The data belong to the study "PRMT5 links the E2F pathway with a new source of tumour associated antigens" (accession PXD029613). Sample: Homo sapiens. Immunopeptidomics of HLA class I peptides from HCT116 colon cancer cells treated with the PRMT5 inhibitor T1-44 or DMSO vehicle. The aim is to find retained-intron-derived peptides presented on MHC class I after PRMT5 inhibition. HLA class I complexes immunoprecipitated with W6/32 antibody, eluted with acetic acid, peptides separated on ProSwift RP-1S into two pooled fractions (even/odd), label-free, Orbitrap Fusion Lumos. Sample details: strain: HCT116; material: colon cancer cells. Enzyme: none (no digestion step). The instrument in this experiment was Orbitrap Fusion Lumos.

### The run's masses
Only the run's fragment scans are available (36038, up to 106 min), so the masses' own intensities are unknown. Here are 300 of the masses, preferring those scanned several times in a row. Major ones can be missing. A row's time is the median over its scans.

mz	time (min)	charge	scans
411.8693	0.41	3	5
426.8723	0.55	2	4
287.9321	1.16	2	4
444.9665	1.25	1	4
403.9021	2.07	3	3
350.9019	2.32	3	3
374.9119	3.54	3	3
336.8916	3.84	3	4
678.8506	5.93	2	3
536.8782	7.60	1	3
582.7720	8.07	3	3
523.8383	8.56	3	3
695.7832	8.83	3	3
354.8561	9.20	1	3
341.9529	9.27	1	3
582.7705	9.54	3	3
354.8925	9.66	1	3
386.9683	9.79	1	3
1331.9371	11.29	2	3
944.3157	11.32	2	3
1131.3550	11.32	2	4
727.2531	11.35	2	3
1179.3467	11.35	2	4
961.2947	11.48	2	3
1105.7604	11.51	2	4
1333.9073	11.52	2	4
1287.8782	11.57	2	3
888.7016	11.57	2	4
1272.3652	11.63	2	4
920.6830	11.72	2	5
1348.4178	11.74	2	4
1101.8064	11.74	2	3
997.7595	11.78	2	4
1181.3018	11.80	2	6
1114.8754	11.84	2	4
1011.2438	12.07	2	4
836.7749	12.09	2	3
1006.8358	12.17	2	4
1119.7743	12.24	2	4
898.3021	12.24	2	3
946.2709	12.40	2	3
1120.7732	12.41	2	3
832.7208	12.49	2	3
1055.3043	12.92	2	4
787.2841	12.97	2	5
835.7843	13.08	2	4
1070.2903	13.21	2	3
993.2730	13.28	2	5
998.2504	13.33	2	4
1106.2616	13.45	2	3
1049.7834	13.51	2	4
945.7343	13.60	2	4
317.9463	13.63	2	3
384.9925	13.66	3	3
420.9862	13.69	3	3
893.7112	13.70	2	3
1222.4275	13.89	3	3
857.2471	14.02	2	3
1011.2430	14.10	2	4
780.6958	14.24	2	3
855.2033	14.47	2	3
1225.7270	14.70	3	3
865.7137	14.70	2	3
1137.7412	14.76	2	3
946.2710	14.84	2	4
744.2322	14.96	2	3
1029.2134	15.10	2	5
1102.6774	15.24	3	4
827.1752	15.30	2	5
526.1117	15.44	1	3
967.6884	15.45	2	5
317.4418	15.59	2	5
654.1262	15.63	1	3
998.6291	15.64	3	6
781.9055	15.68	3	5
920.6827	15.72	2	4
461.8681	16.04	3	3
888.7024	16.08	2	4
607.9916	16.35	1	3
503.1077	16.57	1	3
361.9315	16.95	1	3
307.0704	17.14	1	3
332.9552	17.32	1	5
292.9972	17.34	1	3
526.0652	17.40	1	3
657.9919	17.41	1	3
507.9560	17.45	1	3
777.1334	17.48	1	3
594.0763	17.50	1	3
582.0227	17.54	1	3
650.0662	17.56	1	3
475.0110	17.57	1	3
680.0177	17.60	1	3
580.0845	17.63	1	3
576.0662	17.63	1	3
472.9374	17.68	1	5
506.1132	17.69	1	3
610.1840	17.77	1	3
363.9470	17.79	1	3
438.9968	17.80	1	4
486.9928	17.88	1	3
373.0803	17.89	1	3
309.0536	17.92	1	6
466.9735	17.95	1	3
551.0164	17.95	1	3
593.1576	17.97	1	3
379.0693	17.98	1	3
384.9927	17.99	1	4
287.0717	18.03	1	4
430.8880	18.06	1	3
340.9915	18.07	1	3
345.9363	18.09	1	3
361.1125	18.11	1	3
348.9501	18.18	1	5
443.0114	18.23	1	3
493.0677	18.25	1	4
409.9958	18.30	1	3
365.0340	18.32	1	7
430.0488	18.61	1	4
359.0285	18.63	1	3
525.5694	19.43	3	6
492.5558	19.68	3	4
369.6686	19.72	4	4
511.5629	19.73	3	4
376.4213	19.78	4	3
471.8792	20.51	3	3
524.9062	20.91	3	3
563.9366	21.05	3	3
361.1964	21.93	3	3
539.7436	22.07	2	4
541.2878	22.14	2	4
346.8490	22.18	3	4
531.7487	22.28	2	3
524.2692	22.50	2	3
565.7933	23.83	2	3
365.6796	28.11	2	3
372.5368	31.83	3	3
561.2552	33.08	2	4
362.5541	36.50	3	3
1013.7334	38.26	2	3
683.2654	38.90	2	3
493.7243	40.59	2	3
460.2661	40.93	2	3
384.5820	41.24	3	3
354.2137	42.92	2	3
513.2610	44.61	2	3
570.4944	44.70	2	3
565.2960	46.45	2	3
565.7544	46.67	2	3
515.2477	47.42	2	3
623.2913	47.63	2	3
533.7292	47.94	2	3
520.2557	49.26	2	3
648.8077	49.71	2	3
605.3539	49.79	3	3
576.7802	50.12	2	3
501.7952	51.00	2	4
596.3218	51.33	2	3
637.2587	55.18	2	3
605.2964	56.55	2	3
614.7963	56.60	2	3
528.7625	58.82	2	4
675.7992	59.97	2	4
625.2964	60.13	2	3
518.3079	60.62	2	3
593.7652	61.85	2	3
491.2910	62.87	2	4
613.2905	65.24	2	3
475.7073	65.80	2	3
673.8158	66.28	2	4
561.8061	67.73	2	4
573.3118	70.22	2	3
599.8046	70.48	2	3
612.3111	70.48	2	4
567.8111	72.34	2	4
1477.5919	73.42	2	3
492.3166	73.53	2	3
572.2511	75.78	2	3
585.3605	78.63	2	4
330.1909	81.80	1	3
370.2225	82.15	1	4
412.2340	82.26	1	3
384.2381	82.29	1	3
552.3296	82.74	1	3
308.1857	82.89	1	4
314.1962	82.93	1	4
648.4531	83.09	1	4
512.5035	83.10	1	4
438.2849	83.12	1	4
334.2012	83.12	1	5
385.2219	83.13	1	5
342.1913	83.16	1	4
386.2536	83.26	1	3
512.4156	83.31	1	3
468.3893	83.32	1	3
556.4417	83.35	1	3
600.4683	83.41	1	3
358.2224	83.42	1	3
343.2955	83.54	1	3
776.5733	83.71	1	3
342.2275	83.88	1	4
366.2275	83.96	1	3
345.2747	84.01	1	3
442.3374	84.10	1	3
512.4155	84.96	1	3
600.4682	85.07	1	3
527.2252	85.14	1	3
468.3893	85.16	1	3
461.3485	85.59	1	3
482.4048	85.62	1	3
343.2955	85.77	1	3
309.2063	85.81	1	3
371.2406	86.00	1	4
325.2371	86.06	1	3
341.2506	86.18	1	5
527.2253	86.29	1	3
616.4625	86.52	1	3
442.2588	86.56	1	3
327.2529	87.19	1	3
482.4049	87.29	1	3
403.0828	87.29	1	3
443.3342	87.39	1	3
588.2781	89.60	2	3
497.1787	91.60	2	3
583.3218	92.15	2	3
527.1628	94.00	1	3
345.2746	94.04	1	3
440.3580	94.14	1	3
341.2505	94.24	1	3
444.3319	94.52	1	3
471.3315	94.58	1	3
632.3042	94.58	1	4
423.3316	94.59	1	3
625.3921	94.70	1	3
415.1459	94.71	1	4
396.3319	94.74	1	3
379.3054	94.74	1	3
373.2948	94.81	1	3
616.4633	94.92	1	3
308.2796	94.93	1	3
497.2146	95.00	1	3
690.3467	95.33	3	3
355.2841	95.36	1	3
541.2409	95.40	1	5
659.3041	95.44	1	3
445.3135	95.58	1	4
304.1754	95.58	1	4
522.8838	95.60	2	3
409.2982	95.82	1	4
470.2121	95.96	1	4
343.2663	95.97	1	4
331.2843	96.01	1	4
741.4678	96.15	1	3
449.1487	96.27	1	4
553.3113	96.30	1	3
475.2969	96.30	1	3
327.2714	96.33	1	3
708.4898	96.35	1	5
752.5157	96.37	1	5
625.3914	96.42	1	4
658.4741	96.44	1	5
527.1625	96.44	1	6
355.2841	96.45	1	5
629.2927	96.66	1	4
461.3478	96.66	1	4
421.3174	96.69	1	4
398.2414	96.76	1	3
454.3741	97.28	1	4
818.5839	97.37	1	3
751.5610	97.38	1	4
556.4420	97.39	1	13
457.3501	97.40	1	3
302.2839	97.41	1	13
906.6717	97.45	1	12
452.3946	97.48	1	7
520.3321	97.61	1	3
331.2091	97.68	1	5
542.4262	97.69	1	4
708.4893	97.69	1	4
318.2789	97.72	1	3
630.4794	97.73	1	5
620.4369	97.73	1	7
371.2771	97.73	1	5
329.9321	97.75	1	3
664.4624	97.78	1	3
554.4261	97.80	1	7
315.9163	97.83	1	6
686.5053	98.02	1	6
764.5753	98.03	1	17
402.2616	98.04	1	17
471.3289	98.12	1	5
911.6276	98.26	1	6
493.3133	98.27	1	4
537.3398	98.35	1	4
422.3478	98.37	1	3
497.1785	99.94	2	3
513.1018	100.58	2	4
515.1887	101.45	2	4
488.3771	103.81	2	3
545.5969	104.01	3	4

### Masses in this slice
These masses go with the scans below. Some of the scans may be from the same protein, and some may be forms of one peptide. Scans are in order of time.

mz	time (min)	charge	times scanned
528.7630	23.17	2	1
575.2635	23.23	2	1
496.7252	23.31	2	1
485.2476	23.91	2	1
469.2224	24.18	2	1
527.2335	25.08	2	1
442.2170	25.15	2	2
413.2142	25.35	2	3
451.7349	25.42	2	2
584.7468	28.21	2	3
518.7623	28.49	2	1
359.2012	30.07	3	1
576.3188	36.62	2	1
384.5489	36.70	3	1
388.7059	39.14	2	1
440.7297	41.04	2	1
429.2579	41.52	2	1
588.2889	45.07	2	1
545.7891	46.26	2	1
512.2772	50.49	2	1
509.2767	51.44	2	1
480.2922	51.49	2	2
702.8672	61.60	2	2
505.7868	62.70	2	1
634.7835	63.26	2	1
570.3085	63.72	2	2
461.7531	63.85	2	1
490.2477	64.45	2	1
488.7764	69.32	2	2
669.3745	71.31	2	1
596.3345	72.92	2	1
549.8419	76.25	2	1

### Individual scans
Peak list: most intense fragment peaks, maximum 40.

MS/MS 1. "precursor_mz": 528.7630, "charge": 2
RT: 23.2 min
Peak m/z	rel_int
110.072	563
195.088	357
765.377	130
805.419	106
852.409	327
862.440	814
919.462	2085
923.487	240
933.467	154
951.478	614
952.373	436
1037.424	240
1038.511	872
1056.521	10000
Peptide: HGGSGGRGVSVS - confident
Protein: Keratin, type I cytoskeletal 19 (KRT19, P08727) (or a close relative)
Peak annotations: imm(H) = 110.072 | b2 = 195.088 | b9 = 765.377 | y9 = 805.419 | b10 = 852.409 | y10 = 862.440 | y11 = 919.462 | a11 = 923.487 | b11-H2O = 933.467 | b11 = 951.478 | prec = 1056.521

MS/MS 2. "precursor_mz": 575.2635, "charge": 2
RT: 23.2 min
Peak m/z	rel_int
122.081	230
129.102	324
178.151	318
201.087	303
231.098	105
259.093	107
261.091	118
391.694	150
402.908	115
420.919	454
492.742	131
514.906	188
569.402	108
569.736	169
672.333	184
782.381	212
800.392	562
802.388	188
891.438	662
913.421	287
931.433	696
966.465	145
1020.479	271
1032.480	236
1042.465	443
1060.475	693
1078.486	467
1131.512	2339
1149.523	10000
Peptide: EEERKQMEA - confident
Protein: Trichoplein keratin filament-binding protein (TCHP, Q9BT92)
Peak annotations: y2-H2O = 201.087 | a2 = 231.098 | b2 = 259.093 | b6-H2O++ = 391.694 | b5 = 672.333 | b6-H2O = 782.381 | b6 = 800.392 | y7 = 891.438 | b7-H2O = 913.421 | b7 = 931.433 | y8 = 1020.479 | a8 = 1032.480 | b8-H2O = 1042.465 | b8 = 1060.475 | prec = 1149.523

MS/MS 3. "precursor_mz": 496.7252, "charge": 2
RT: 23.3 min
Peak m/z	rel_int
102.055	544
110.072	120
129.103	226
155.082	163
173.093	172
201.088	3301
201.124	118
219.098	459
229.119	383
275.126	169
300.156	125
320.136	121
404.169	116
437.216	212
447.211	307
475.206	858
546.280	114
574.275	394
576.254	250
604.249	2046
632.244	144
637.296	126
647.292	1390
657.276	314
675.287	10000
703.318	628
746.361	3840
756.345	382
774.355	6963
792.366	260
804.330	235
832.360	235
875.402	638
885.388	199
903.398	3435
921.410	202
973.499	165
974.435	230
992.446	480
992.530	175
Peptide: AEHHEAVEA - confident
Protein: Protein scribble homolog (SCRIB, Q14160)
Peak annotations: imm(E) = 102.055 | imm(H) = 110.072 | a2 = 173.093 | b2 = 201.088 | int. VE-CO = 201.124 | y2 = 219.098 | int. VE = 229.119 | int. HH = 275.126 | y3-H2O = 300.156 | b3-H2O = 320.136 | int. EHH = 404.169 | int. HEAV = 437.216 | a4 = 447.211 | b4 = 475.206 | a5 = 576.254 | b5 = 604.249 | y6-H2O = 637.296 | a6 = 647.292 | b6-H2O = 657.276 | b6 = 675.287 | a7 = 746.361 | b7-H2O = 756.345 | b7 = 774.355 | y7 = 792.366 | a8 = 875.402 | b8-H2O = 885.388 | b8 = 903.398 | y8 = 921.410 | prec = 992.446

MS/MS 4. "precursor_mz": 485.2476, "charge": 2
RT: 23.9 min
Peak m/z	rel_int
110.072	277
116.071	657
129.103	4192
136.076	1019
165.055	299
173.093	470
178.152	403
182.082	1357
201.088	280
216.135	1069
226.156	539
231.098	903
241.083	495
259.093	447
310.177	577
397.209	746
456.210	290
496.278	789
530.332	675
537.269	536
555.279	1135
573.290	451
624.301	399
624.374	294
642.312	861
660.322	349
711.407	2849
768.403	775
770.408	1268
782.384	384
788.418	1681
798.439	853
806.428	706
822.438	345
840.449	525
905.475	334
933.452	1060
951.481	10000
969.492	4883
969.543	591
Peptide: EESKVSKY - confident
Protein: Zinc finger protein 148 (ZNF148, Q9UQR1)
Peak annotations: imm(Y) = 136.076 | y1 = 182.082 | a2 = 231.098 | b2-H2O = 241.083 | b2 = 259.093 | y2 = 310.177 | y3 = 397.209 | b4-H2O = 456.210 | y4 = 496.278 | b5-H2O = 555.279 | b5 = 573.290 | y5 = 624.374 | b6-H2O = 642.312 | b6 = 660.322 | y6 = 711.407 | b7-H2O = 770.408 | b7 = 788.418 | y7-H2O = 822.438 | y7 = 840.449 | prec = 969.492

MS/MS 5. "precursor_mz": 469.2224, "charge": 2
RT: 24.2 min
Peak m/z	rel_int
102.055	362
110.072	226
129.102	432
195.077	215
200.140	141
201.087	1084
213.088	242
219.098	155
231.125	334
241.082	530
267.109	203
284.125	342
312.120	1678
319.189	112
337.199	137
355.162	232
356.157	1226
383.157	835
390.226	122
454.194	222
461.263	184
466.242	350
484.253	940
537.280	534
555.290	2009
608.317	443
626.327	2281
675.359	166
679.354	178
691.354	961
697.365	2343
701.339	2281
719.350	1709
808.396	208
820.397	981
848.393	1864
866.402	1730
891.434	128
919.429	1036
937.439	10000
Peptide: [Gln->pyro-Glu]-QEAAAKHEA - confident
Protein: Major vault protein (MVP, Q14764)
Peak annotations: imm(E) = 102.055 | imm(H) = 110.072 | int. AK = 200.140 | y2-H2O = 201.087 | a2 = 213.088 | y2 = 219.098 | b2 = 241.082 | int. HE = 267.109 | a3 = 284.125 | b3 = 312.120 | int. AKH = 337.199 | a4 = 355.162 | y3 = 356.157 | b4 = 383.157 | b5 = 454.194 | y4-H2O = 466.242 | y4 = 484.253 | y5-H2O = 537.280 | y5 = 555.290 | y6-H2O = 608.317 | y6 = 626.327 | y7-H2O = 679.354 | a7 = 691.354 | y7 = 697.365 | b7-H2O = 701.339 | b7 = 719.350 | y8-H2O = 808.396 | a8 = 820.397 | b8 = 848.393 | prec = 937.439

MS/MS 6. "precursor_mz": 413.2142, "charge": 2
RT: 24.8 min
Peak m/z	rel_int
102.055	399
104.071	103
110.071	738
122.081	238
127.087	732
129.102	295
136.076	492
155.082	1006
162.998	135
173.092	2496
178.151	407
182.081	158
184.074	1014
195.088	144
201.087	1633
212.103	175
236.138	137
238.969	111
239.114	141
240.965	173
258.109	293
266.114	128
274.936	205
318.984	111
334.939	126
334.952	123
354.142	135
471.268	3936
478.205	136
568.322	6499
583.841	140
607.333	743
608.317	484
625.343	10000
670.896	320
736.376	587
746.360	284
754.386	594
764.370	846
Peptide: AEGPGPRAA - confident
Protein: SLC2A4 regulator (SLC2A4RG, Q9NR83)
Peak annotations: imm(E) = 102.055 | int. GP-CO = 127.087 | int. GP = 155.082 | a2 = 173.092 | b2 = 201.087 | int. GPG = 212.103 | y5++ = 236.138 | b3 = 258.109 | y5 = 471.268 | y6 = 568.322 | y7-NH3 = 608.317 | y7 = 625.343 | b8 = 736.376 | y8 = 754.386

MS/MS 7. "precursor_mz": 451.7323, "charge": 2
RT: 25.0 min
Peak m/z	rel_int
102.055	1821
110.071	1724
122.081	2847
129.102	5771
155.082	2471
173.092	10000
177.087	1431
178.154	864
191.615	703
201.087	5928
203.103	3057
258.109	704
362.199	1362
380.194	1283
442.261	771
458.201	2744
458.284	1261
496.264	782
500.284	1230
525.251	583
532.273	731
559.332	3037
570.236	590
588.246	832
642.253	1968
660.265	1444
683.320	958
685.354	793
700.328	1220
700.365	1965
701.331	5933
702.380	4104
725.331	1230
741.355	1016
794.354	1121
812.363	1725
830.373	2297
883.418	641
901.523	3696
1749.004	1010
Peptide: AEGIKSNPS - confident
Protein: Aryl hydrocarbon receptor (AHR, P35869)
Peak annotations: imm(E) = 102.055 | a2 = 173.092 | b2 = 201.087 | y2 = 203.103 | b3 = 258.109 | y5 = 532.273 | y7-NH3 = 685.354 | b7 = 700.365 | y7 = 702.380

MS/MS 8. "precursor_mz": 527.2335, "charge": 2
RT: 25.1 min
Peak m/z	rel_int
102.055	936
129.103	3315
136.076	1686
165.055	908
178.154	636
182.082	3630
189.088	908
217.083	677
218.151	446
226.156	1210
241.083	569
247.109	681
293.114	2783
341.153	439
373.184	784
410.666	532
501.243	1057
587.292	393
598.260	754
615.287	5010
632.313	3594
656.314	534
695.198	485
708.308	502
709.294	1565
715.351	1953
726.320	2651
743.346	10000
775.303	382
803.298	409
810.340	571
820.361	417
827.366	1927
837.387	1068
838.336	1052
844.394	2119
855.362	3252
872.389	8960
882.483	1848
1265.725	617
Peptide: SERQNQEY - confident
Protein: Keratin, type I cytoskeletal 19 (KRT19, P08727) (or a close relative)
Peak annotations: imm(E) = 102.055 | imm(Y) = 136.076 | y1 = 182.082 | a2 = 189.088 | b2 = 217.083 | y2-H2O = 293.114 | b3 = 373.184 | b4 = 501.243 | a5 = 587.292 | b5-NH3 = 598.260 | b5 = 615.287 | a6 = 715.351 | b6-NH3 = 726.320 | b6 = 743.346 | y6-NH3 = 820.361 | y6 = 837.387 | a7 = 844.394 | b7-NH3 = 855.362 | b7 = 872.389

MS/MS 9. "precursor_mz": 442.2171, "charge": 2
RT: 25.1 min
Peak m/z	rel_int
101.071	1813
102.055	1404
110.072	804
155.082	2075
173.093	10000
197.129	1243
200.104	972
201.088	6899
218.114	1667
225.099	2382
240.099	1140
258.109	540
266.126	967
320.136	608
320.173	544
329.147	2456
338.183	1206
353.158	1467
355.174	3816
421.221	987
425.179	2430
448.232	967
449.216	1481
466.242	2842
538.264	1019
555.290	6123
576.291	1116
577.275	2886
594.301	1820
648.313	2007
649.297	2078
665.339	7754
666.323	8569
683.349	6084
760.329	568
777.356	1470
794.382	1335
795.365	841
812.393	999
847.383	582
Peptide: AEQLSHQA - confident
Protein: ATP-dependent DNA helicase Q4 (RECQL4, O94761)
Peak annotations: imm(Q) = 101.071 | imm(E) = 102.055 | imm(H) = 110.072 | a2 = 173.093 | y2-H2O = 200.104 | b2 = 201.088 | y2 = 218.114 | int. SH = 225.099 | int. EQ-H2O = 240.099 | int. EQ = 258.109 | int. HQ = 266.126 | int. LSH-H2O = 320.173 | b3 = 329.147 | int. LSH = 338.183 | int. SHQ = 353.158 | y3 = 355.174 | y4-NH3 = 425.179 | int. QLSH = 466.242 | y5-NH3 = 538.264 | y5 = 555.290 | b6-H2O = 648.313 | b6-NH3 = 649.297 | y6-H2O = 665.339 | b6 = 666.323 | y6 = 683.349 | b7-NH3 = 777.356 | b7 = 794.382 | y7-NH3 = 795.365 | y7 = 812.393

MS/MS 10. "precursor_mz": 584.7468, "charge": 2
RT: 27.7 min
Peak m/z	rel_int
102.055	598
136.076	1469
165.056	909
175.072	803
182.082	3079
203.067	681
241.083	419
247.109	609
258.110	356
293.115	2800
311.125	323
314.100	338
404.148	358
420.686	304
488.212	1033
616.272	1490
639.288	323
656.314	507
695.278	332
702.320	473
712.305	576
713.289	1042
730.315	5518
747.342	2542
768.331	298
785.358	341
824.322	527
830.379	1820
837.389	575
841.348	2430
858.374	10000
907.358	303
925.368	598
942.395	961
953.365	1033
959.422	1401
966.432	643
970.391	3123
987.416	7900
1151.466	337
Against scan 8, the neutral mass is about 115.03 Da heavier. Shared peaks include scan 8's y1 and y6. Moved by the same mass: scan 8's b3 to 488.212 (b4 here), b4 to 616.272 (b5 here), b5 to 730.315 (b6 here), b6 to 858.374 (b7 here), b7 to 987.416 (b8 here).
Peptide: DSERQNQEY - confident
Protein: Keratin, type I cytoskeletal 19 (KRT19, P08727) (or a close relative)
Peak annotations: imm(E) = 102.055 | imm(Y) = 136.076 | a2 = 175.072 | y1 = 182.082 | b2 = 203.067 | int. QE = 258.110 | y2-H2O = 293.115 | y2 = 311.125 | b3-H2O = 314.100 | b7-H2O++ = 420.686 | b4 = 488.212 | b5 = 616.272 | a6 = 702.320 | b6-H2O = 712.305 | b6-NH3 = 713.289 | b6 = 730.315 | a7 = 830.379 | y6 = 837.389 | b7-NH3 = 841.348 | b7 = 858.374 | a8 = 959.422 | y7 = 966.432 | b8-NH3 = 970.391 | b8 = 987.416

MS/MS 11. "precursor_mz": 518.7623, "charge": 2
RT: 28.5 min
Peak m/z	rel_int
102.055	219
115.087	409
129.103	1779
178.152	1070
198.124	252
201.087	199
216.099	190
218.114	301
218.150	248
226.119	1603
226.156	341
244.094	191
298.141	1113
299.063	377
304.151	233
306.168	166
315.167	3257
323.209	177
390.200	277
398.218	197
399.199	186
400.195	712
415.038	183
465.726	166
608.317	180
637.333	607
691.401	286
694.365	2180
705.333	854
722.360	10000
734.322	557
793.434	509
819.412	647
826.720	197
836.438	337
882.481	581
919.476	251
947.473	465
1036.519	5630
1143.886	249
Peptide: NERPPQPQA - confident
Protein: Chondroitin sulfate proteoglycan 4 (CSPG4, Q6UVK1)
Peak annotations: imm(E) = 102.055 | int. PQ-CO = 198.124 | y2-NH3 = 201.087 | a2 = 216.099 | y2 = 218.114 | int. PQ = 226.119 | b2 = 244.094 | y3-NH3 = 298.141 | y3 = 315.167 | b3 = 400.195 | b8-NH3++ = 465.726 | y6 = 637.333 | a6 = 694.365 | b6-NH3 = 705.333 | b6 = 722.360 | y7 = 793.434 | b7 = 819.412 | a8 = 919.476 | b8 = 947.473 | prec = 1036.519

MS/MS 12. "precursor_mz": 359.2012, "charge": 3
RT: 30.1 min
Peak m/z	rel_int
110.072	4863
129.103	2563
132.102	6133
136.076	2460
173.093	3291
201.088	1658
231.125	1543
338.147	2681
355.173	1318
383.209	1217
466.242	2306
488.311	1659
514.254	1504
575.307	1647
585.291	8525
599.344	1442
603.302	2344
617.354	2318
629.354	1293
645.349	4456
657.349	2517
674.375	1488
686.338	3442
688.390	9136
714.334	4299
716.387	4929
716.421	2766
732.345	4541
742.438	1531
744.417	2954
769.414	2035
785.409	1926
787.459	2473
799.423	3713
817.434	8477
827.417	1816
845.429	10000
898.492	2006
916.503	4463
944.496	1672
Peptide: AEHKHIEVI - confident
Protein: Histone-lysine N-methyltransferase EHMT2 (EHMT2, Q96KQ7)
Peak annotations: imm(H) = 110.072 | y1 = 132.102 | a2 = 173.093 | b2 = 201.088 | b3 = 338.147 | b4 = 466.242 | a5 = 575.307 | b5-H2O = 585.291 | b5 = 603.302 | a6 = 688.390 | b6 = 716.387 | a7 = 817.434 | b7-H2O = 827.417 | b7 = 845.429 | a8 = 916.503 | b8 = 944.496

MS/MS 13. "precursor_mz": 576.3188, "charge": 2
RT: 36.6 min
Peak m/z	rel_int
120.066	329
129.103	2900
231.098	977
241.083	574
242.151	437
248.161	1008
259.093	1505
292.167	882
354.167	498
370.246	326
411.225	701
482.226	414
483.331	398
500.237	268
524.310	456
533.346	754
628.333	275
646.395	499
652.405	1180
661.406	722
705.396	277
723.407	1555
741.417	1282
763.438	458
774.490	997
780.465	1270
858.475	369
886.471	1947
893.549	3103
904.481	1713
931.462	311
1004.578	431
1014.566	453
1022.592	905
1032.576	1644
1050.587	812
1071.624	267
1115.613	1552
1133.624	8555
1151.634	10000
Peptide: EELQKIYKT - confident
Protein: Sorting nexin-14 (SNX14, Q9Y5W7)
Peak annotations: y1 = 120.066 | a2 = 231.098 | b2-H2O = 241.083 | int. LQ = 242.151 | y2 = 248.161 | b2 = 259.093 | int. YK = 292.167 | b3-H2O = 354.167 | int. LQK = 370.246 | y3 = 411.225 | b4-H2O = 482.226 | int. LQKI = 483.331 | b4 = 500.237 | y4 = 524.310 | int. KIYK = 533.346 | b5 = 628.333 | y5 = 652.405 | b6-H2O = 723.407 | b6 = 741.417 | y6-NH3 = 763.438 | y6 = 780.465 | b7-H2O = 886.471 | y7 = 893.549 | b7 = 904.481 | y8-H2O = 1004.578 | b8-H2O = 1014.566 | y8 = 1022.592 | b8 = 1032.576 | prec = 1151.634

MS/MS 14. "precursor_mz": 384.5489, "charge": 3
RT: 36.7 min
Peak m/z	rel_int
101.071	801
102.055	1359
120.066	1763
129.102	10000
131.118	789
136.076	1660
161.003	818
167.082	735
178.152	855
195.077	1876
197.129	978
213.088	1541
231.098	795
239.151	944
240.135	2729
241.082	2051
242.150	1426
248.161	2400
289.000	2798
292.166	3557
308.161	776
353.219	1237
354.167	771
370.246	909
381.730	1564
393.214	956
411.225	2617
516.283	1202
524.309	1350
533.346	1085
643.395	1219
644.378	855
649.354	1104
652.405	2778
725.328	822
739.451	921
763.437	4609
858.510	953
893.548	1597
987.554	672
Same neutral mass as scan 13, at another charge and at about the same time. Recurring here: that scan's y1, y2, y3, y4, y5 and y7.
Peptide: EELQKIYKT - confident
Protein: Sorting nexin-14 (SNX14, Q9Y5W7)
Peak annotations: imm(Q) = 101.071 | a1 = 102.055 | y1 = 120.066 | imm(Y) = 136.076 | a2 = 231.098 | b2-H2O = 241.082 | y2 = 248.161 | b3-H2O = 354.167 | int. LQK = 370.246 | y6-H2O++ = 381.730 | y3-H2O = 393.214 | y3 = 411.225 | y4 = 524.309 | int. KIYK = 533.346 | y5 = 652.405 | y6-NH3 = 763.437 | y7 = 893.548

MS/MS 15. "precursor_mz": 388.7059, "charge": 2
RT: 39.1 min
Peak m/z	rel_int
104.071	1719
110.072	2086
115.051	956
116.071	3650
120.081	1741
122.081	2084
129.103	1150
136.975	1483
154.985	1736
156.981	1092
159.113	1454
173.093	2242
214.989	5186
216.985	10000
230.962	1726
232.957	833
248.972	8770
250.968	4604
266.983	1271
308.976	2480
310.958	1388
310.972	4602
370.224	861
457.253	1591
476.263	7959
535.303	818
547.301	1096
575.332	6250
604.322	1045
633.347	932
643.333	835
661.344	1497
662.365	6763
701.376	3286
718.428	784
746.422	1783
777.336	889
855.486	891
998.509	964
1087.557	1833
Peptide: GGSVRFGP - confident
Protein: Keratin, type I cytoskeletal 19 (KRT19, P08727) (or a close relative)
Peak annotations: b2 = 115.051 | y1 = 116.071 | imm(F) = 120.081 | y2 = 173.093 | b5 = 457.253 | y4 = 476.263 | y5 = 575.332 | b6 = 604.322 | a7 = 633.347 | b7-H2O = 643.333 | b7 = 661.344 | y6 = 662.365 | y7-H2O = 701.376

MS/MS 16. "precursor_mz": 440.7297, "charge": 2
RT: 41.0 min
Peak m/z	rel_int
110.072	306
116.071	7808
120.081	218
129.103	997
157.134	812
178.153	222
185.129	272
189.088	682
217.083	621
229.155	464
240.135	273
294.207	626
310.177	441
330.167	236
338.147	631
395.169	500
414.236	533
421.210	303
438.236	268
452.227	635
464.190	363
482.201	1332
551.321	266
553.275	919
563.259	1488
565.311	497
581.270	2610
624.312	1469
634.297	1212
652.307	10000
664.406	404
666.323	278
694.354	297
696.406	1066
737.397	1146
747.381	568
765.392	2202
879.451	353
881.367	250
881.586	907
Peptide: AEHGSVALP - confident
Protein: Talin-2 (TLN2, Q9Y4G6)
Peak annotations: imm(H) = 110.072 | y1 = 116.071 | int. AL-CO = 157.134 | int. AL = 185.129 | y2 = 229.155 | b3 = 338.147 | b4 = 395.169 | b5-H2O = 464.190 | b5 = 482.201 | a6 = 553.275 | b6-H2O = 563.259 | b6 = 581.270 | a7 = 624.312 | b7-H2O = 634.297 | b7 = 652.307 | a8 = 737.397 | b8-H2O = 747.381 | b8 = 765.392

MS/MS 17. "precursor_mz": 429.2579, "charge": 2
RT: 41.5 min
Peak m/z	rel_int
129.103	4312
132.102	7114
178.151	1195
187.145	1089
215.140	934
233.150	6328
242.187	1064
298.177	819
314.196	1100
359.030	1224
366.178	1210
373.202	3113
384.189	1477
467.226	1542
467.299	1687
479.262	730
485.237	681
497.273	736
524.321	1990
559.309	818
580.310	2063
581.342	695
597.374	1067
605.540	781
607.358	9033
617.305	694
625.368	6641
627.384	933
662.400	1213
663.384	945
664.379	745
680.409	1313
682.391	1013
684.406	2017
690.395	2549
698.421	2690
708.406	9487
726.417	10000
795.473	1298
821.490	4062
Peptide: KLGPAGTTI - confident
Protein: Erythroid differentiation-related factor 1 (EDRF1, Q3B7T1)
Peak annotations: y1 = 132.102 | y2-H2O = 215.140 | y2 = 233.150 | b2 = 242.187 | b5 = 467.299 | b6 = 524.321 | y6 = 559.309 | a7 = 597.374 | b7-H2O = 607.358 | b7 = 625.368 | a8 = 698.421 | b8-H2O = 708.406 | b8 = 726.417

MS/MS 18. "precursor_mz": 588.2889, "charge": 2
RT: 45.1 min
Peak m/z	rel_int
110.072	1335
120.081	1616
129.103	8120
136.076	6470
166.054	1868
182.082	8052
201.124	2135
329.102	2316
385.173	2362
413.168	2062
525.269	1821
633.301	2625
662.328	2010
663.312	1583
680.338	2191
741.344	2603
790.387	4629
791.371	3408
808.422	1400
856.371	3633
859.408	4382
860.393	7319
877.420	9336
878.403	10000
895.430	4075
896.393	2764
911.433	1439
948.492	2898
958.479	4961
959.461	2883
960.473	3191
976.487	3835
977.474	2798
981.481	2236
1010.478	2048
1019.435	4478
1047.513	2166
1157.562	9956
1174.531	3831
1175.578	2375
Peptide: QSDVIHQSVY - confident
Protein: Aryl hydrocarbon receptor (AHR, P35869)
Peak annotations: imm(H) = 110.072 | imm(Y) = 136.076 | y1 = 182.082 | b4-NH3 = 413.168 | b5-H2O = 525.269 | y5 = 633.301 | b6-H2O = 662.328 | b6-NH3 = 663.312 | b6 = 680.338 | b7-H2O = 790.387 | b7-NH3 = 791.371 | b8-H2O = 877.420 | b8-NH3 = 878.403 | b8 = 895.430 | y8 = 960.473 | b9-H2O = 976.487 | b9-NH3 = 977.474 | y9 = 1047.513 | prec = 1175.578

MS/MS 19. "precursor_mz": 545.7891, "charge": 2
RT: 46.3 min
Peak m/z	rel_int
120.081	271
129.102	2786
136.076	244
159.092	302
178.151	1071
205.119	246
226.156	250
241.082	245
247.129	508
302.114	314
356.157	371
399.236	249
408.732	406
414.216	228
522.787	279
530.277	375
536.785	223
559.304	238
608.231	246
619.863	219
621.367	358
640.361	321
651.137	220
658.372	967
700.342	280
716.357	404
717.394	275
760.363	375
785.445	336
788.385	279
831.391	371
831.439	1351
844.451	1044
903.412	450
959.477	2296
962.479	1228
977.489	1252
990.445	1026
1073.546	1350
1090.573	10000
Peptide: KMNGKVWDL - confident
Protein: Eukaryotic translation initiation factor 3 subunit C-like protein (EIF3CL, B5ME19) (or a close relative)
Peak annotations: imm(W) = 159.092 | y2 = 247.129 | int. NGKV = 399.236 | b7-NH3++ = 414.216 | prec-H2O++ = 536.785 | b5 = 559.304 | b6-H2O = 640.361 | b6 = 658.372 | y6 = 717.394 | y7 = 831.439 | b7 = 844.451 | b8 = 959.477 | y8 = 962.479 | prec = 1090.573

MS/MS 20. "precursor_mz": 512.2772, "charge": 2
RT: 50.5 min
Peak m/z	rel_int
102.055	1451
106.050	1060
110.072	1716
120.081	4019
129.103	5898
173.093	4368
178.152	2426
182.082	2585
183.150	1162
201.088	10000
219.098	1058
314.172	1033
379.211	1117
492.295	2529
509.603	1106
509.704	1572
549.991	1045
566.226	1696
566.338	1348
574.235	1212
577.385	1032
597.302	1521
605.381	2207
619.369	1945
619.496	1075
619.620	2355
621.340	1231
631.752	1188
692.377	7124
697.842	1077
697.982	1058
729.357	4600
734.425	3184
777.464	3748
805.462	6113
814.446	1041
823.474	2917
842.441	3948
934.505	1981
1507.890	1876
Peptide: AELIHQIEA - confident
Protein: Centrosomal protein of 290 kDa (CEP290, O15078)
Peak annotations: imm(E) = 102.055 | imm(H) = 110.072 | a2 = 173.093 | b2 = 201.088 | y2 = 219.098 | b3 = 314.172 | int. IHQ = 379.211 | int. LIHQ = 492.295 | y5 = 597.302 | b6 = 692.377 | a7 = 777.464 | b7 = 805.462 | y7 = 823.474 | b8 = 934.505

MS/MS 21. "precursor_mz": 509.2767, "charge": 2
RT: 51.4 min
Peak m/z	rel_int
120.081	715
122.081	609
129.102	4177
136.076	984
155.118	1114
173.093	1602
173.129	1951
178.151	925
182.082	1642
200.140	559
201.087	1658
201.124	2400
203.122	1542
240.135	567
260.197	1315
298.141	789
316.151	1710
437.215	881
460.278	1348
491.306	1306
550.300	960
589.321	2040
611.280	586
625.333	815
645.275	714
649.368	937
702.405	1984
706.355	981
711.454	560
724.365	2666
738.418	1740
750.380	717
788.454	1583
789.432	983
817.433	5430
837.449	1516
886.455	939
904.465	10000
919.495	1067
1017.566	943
Peptide: LSDLEAEKL - confident
Protein: Stearoyl-CoA desaturase (SCD, O00767)
Peak annotations: int. EA-CO = 173.093 | a2 = 173.129 | int. EA = 201.087 | b2 = 201.124 | y2 = 260.197 | b3-H2O = 298.141 | b3 = 316.151 | y4 = 460.278 | y5 = 589.321 | y6 = 702.405 | y7 = 817.433 | b8 = 886.455 | y8 = 904.465

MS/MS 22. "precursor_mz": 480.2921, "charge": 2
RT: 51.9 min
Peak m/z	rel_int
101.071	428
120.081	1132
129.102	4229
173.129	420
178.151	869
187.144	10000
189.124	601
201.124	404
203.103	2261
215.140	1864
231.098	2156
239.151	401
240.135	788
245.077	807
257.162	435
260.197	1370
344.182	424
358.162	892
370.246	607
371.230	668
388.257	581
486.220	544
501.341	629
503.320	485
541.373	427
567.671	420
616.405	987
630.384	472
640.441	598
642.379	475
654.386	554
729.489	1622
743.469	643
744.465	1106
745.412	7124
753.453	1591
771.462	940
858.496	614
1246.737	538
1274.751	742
Peptide: TEILKSVVA - confident
Protein: Prohibitin 1 (PHB1, P35232)
Peak annotations: y2 = 189.124 | a2 = 203.103 | b2 = 231.098 | b3 = 344.182 | y5 = 503.320 | y6 = 616.405 | b6-H2O = 654.386 | y7 = 729.489 | a7 = 743.469 | b7-H2O = 753.453 | b7 = 771.462
Another precursor seems to contribute: TIDEIQKL/2 at m/z 480.27, with b2 = 215.140 | y2 = 260.197 | y3 = 388.257 | y4 = 501.341 | y5 = 630.384 | y6 = 745.412 | y7 = 858.496

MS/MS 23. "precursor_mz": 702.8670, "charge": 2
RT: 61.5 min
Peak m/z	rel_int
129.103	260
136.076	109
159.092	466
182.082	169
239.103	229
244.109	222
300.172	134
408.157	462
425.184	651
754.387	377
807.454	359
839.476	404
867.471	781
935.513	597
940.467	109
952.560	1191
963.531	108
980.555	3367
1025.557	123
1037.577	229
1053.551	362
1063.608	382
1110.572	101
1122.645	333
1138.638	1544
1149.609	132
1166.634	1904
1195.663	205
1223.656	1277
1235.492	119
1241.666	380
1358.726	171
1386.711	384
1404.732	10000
Peptide: [Gln->pyro-Glu]-QTEKQRIIWGY - confident
Protein: UDP-glucose:glycoprotein glucosyltransferase 1 (UGGT1, Q9NYU2)
Peak annotations: imm(Y) = 136.076 | imm(W) = 159.092 | y1 = 182.082 | y2 = 239.103 | y3 = 425.184 | b6 = 754.387 | y6 = 807.454 | a7 = 839.476 | b7 = 867.471 | y7 = 935.513 | a8 = 952.560 | b8-NH3 = 963.531 | b8 = 980.555 | y8 = 1063.608 | a9 = 1138.638 | b9-NH3 = 1149.609 | b9 = 1166.634 | a10 = 1195.663 | b10 = 1223.656 | prec = 1404.732

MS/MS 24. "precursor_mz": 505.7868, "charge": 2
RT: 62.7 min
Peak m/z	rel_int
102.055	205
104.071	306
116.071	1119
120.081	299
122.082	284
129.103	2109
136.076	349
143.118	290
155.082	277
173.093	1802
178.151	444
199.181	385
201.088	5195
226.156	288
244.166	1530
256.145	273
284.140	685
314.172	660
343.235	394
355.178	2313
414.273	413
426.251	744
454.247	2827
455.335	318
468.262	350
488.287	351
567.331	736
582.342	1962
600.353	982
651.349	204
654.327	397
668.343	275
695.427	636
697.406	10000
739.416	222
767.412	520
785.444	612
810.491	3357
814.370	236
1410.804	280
Peptide: AELPWAVKP - confident
Protein: Epidermal growth factor receptor substrate 15 (EPS15, P42566)
Peak annotations: imm(E) = 102.055 | y1 = 116.071 | a2 = 173.093 | b2 = 201.088 | y2-H2O = 226.156 | y2 = 244.166 | int. PW-CO = 256.145 | int. PW = 284.140 | b3 = 314.172 | y3 = 343.235 | int. PWA = 355.178 | y4 = 414.273 | int. PWAV = 454.247 | int. LPWA = 468.262 | int. PWAVK = 582.342 | y5 = 600.353 | b6 = 668.343 | y6 = 697.406 | a7 = 739.416 | b7 = 767.412 | y7 = 810.491

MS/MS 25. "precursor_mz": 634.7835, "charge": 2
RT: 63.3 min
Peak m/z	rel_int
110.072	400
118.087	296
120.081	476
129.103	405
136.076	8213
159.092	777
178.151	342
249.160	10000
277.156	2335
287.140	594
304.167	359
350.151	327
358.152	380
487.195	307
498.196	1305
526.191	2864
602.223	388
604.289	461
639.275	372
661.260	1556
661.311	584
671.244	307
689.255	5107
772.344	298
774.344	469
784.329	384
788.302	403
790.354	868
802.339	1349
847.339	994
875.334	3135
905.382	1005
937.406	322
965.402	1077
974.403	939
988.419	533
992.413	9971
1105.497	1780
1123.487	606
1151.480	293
Peptide: YLSDEGHYWV - confident
Protein: 18S rRNA (guanine-N(7))-methyltransferase (BUD23, O43709)
Peak annotations: imm(H) = 110.072 | y1 = 118.087 | imm(Y) = 136.076 | imm(W) = 159.092 | a2 = 249.160 | b2 = 277.156 | y2 = 304.167 | int. YW = 350.151 | int. GHY = 358.152 | int. EGHY = 487.195 | y4 = 604.289 | y5 = 661.311 | y6-H2O = 772.344 | a7 = 774.344 | b7-H2O = 784.329 | y6 = 790.354 | b7 = 802.339 | y7 = 905.382 | a8 = 937.406 | b8 = 965.402 | y8-H2O = 974.403 | y8 = 992.413 | y9 = 1105.497 | a9 = 1123.487 | b9 = 1151.480

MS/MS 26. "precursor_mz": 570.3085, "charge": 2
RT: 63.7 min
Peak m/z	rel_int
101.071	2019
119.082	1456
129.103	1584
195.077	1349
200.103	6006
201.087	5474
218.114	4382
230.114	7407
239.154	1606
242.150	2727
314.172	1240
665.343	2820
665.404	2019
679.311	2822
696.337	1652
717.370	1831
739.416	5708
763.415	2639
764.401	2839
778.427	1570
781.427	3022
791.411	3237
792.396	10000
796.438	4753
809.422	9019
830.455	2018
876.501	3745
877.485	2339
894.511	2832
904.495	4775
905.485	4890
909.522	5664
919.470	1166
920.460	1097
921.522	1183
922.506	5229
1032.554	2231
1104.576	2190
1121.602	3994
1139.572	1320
Peptide: QEKYFLLQA - fairly confident
Protein: Nucleoporin-62 C-terminal-like protein (NUP62CL, Q9H1M0)
Peak annotations: a1 = 101.071 | y2-H2O = 200.103 | y2-NH3 = 201.087 | y2 = 218.114 | a2 = 230.114 | int. LQ = 242.150 | y3-NH3 = 314.172 | b5-NH3 = 679.311 | b5 = 696.337 | a6 = 781.427 | b6-H2O = 791.411 | b6-NH3 = 792.396 | b6 = 809.422 | a7 = 894.511 | b7-H2O = 904.495 | b7-NH3 = 905.485 | b7 = 922.506 | b8-H2O = 1032.554

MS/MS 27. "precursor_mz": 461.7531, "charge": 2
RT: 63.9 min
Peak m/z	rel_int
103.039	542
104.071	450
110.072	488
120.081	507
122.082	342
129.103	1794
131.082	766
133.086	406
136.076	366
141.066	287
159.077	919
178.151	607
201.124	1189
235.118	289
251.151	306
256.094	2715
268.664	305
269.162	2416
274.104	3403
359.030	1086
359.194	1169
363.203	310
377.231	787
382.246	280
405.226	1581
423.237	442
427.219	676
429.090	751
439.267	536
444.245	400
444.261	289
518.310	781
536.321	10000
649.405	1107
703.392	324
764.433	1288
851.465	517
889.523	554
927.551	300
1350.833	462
Peptide: ASDIPGLHL - confident
Protein: Golgi-specific brefeldin A-resistance guanine nucleotide exchange factor 1 (GBF1, Q92538)
Peak annotations: imm(H) = 110.072 | a2 = 131.082 | b2-H2O = 141.066 | b2 = 159.077 | y2-H2O = 251.151 | b3-H2O = 256.094 | y5++ = 268.664 | y2 = 269.162 | b3 = 274.104 | y3 = 382.246 | int. PGLH = 405.226 | y4 = 439.267 | y5 = 536.321 | y6 = 649.405 | y7 = 764.433 | y8 = 851.465

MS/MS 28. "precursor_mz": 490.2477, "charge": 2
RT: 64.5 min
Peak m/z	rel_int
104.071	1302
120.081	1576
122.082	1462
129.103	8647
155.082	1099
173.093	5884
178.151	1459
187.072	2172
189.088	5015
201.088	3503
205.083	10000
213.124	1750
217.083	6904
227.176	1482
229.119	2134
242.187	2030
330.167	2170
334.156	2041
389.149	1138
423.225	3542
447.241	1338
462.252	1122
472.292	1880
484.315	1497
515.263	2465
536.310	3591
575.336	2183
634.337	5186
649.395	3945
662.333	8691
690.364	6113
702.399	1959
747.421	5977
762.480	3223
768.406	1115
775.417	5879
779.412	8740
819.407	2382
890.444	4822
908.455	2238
Peptide: AEKWFLDA - confident
Protein: Cell division cycle protein 16 homolog (CDC16, Q13042)
Peak annotations: imm(F) = 120.081 | a2 = 173.093 | y2-H2O = 187.072 | b2 = 201.088 | y2 = 205.083 | int. LD = 229.119 | int. WF = 334.156 | int. WFL = 447.241 | int. KWF = 462.252 | b4 = 515.263 | int. KWFL = 575.336 | a5 = 634.337 | b5 = 662.333 | a6 = 747.421 | b6 = 775.417 | y6 = 779.412 | b7 = 890.444 | y7 = 908.455
Another precursor seems to contribute: SEILLKEF/2 at m/z 489.78, with b2 = 217.083 | b3 = 330.167 | y3 = 423.225 | y4 = 536.310 | y5 = 649.395 | y6 = 762.480

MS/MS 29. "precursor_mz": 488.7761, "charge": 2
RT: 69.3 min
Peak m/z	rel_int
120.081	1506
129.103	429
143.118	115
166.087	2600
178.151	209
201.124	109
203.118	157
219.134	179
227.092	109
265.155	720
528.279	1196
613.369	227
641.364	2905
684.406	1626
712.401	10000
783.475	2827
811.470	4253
Peptide: RELELAVF - confident
Protein: Serine/threonine-protein kinase N1 (PKN1, Q16512)
Peak annotations: imm(F) = 120.081 | y1 = 166.087 | y2 = 265.155 | b4 = 528.279 | a5 = 613.369 | b5 = 641.364 | a6 = 684.406 | b6 = 712.401 | a7 = 783.475 | b7 = 811.470

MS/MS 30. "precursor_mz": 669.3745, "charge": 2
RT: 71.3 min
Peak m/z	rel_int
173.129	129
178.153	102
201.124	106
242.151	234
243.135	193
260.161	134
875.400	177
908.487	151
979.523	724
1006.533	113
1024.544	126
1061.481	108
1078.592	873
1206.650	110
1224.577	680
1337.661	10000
Peptide: SLLGLTHGEAVQL - confident
Protein: Protein scribble homolog (SCRIB, Q14160)
Peak annotations: a2 = 173.129 | b2 = 201.124 | y2-H2O = 242.151 | y2-NH3 = 243.135 | y2 = 260.161 | b9 = 908.487 | b10 = 979.523 | y10-H2O = 1006.533 | y10 = 1024.544 | b11 = 1078.592 | b12 = 1206.650

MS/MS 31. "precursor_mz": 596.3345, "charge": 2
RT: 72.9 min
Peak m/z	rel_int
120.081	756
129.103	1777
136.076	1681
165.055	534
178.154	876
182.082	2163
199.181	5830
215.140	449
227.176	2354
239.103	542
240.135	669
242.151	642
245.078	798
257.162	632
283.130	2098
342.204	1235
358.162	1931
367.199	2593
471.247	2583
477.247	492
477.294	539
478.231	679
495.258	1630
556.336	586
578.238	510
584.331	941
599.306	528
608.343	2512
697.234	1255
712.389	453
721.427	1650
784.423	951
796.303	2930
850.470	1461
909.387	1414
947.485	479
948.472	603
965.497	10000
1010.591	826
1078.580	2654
Peptide: LLDELLQKGY - confident
Protein: Protein transport protein Sec61 subunit alpha isoform 2 (SEC61A2, Q9H9S3) (or a close relative)
Peak annotations: imm(Y) = 136.076 | y1 = 182.082 | a2 = 199.181 | b2 = 227.176 | y2 = 239.103 | int. LQ = 242.151 | int. DE = 245.078 | int. QK = 257.162 | b3 = 342.204 | int. LDE = 358.162 | y3 = 367.199 | b4 = 471.247 | y4-H2O = 477.247 | y4-NH3 = 478.231 | y4 = 495.258 | a5 = 556.336 | b5 = 584.331 | y5 = 608.343 | y6 = 721.427 | y7 = 850.470 | y8-H2O = 947.485 | y8-NH3 = 948.472 | y8 = 965.497 | b9 = 1010.591 | y9 = 1078.580

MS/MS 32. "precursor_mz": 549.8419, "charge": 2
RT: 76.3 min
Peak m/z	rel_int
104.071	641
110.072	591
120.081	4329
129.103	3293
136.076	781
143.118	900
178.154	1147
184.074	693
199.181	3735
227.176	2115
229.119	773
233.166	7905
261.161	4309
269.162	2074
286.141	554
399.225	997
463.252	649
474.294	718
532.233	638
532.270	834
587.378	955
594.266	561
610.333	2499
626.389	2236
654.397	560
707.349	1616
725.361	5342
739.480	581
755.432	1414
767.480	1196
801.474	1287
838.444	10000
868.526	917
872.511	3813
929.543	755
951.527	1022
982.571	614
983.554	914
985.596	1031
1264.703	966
Peptide: ILADVLKVEV - confident
Protein: Eukaryotic translation initiation factor 6 (EIF6, P56537)
Peak annotations: a2 = 199.181 | b2 = 227.176 | y2-H2O = 229.119 | y4 = 474.294 | y5 = 587.378 | y7 = 801.474 | y8 = 872.511 | y9 = 985.596

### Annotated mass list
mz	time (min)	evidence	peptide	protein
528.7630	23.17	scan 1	HGGSGGRGVSVS	KRT19 (or a close relative)
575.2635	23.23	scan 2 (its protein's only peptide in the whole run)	EEERKQMEA	TCHP (rests on one peptide)
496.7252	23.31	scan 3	AEHHEAVEA	SCRIB
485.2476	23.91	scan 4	EESKVSKY	ZNF148
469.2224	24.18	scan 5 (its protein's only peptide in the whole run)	[Gln->pyro-Glu]-QEAAAKHEA	MVP (rests on one peptide)
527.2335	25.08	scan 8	SERQNQEY	KRT19 (or a close relative)
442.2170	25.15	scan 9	AEQLSHQA	RECQL4
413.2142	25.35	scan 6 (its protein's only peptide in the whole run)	AEGPGPRAA	SLC2A4RG (rests on one peptide)
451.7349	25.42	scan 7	AEGIKSNPS	AHR
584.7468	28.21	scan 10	DSERQNQEY	KRT19 (or a close relative)
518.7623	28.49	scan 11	NERPPQPQA	CSPG4
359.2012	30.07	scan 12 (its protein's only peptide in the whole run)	AEHKHIEVI	EHMT2 (rests on one peptide)
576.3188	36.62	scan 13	EELQKIYKT	SNX14
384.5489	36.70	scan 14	EELQKIYKT	SNX14
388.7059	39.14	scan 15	GGSVRFGP	KRT19 (or a close relative)
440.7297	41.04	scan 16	AEHGSVALP	TLN2
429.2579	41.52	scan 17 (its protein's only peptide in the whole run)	KLGPAGTTI	EDRF1 (rests on one peptide)
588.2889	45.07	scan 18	QSDVIHQSVY	AHR
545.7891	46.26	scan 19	KMNGKVWDL	EIF3CL (or a close relative)
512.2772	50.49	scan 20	AELIHQIEA	CEP290
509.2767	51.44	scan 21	LSDLEAEKL	SCD
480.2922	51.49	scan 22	TEILKSVVA	PHB1
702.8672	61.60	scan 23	[Gln->pyro-Glu]-QTEKQRIIWGY	UGGT1
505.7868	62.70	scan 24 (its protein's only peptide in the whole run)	AELPWAVKP	EPS15 (rests on one peptide)
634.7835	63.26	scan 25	YLSDEGHYWV	BUD23
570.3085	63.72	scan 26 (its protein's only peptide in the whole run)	QEKYFLLQA	NUP62CL (rests on one peptide)
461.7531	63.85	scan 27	ASDIPGLHL	GBF1
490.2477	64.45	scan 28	AEKWFLDA	CDC16
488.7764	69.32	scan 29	RELELAVF	PKN1
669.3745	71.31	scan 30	SLLGLTHGEAVQL	SCRIB
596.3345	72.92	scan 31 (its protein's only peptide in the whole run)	LLDELLQKGY	SEC61A2 (or a close relative) (rests on one peptide)
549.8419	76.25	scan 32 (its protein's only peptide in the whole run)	ILADVLKVEV	EIF6 (rests on one peptide)

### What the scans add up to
- Scans 1, 8, 10 and 15: 4 peptides of Keratin, type I cytoskeletal 19 (KRT19, P08727). These scans cover residues 20-27, 37-48 and 355-363 of its 400 residues.
- Scans 3 and 30: 2 peptides of Protein scribble homolog (SCRIB, Q14160). These scans cover residues 791-799 and 1164-1176 of its 1655 residues.
- Scans 7 and 18: 2 peptides of Aryl hydrocarbon receptor (AHR, P35869). These scans cover residues 28-36 and 150-159 of its 848 residues.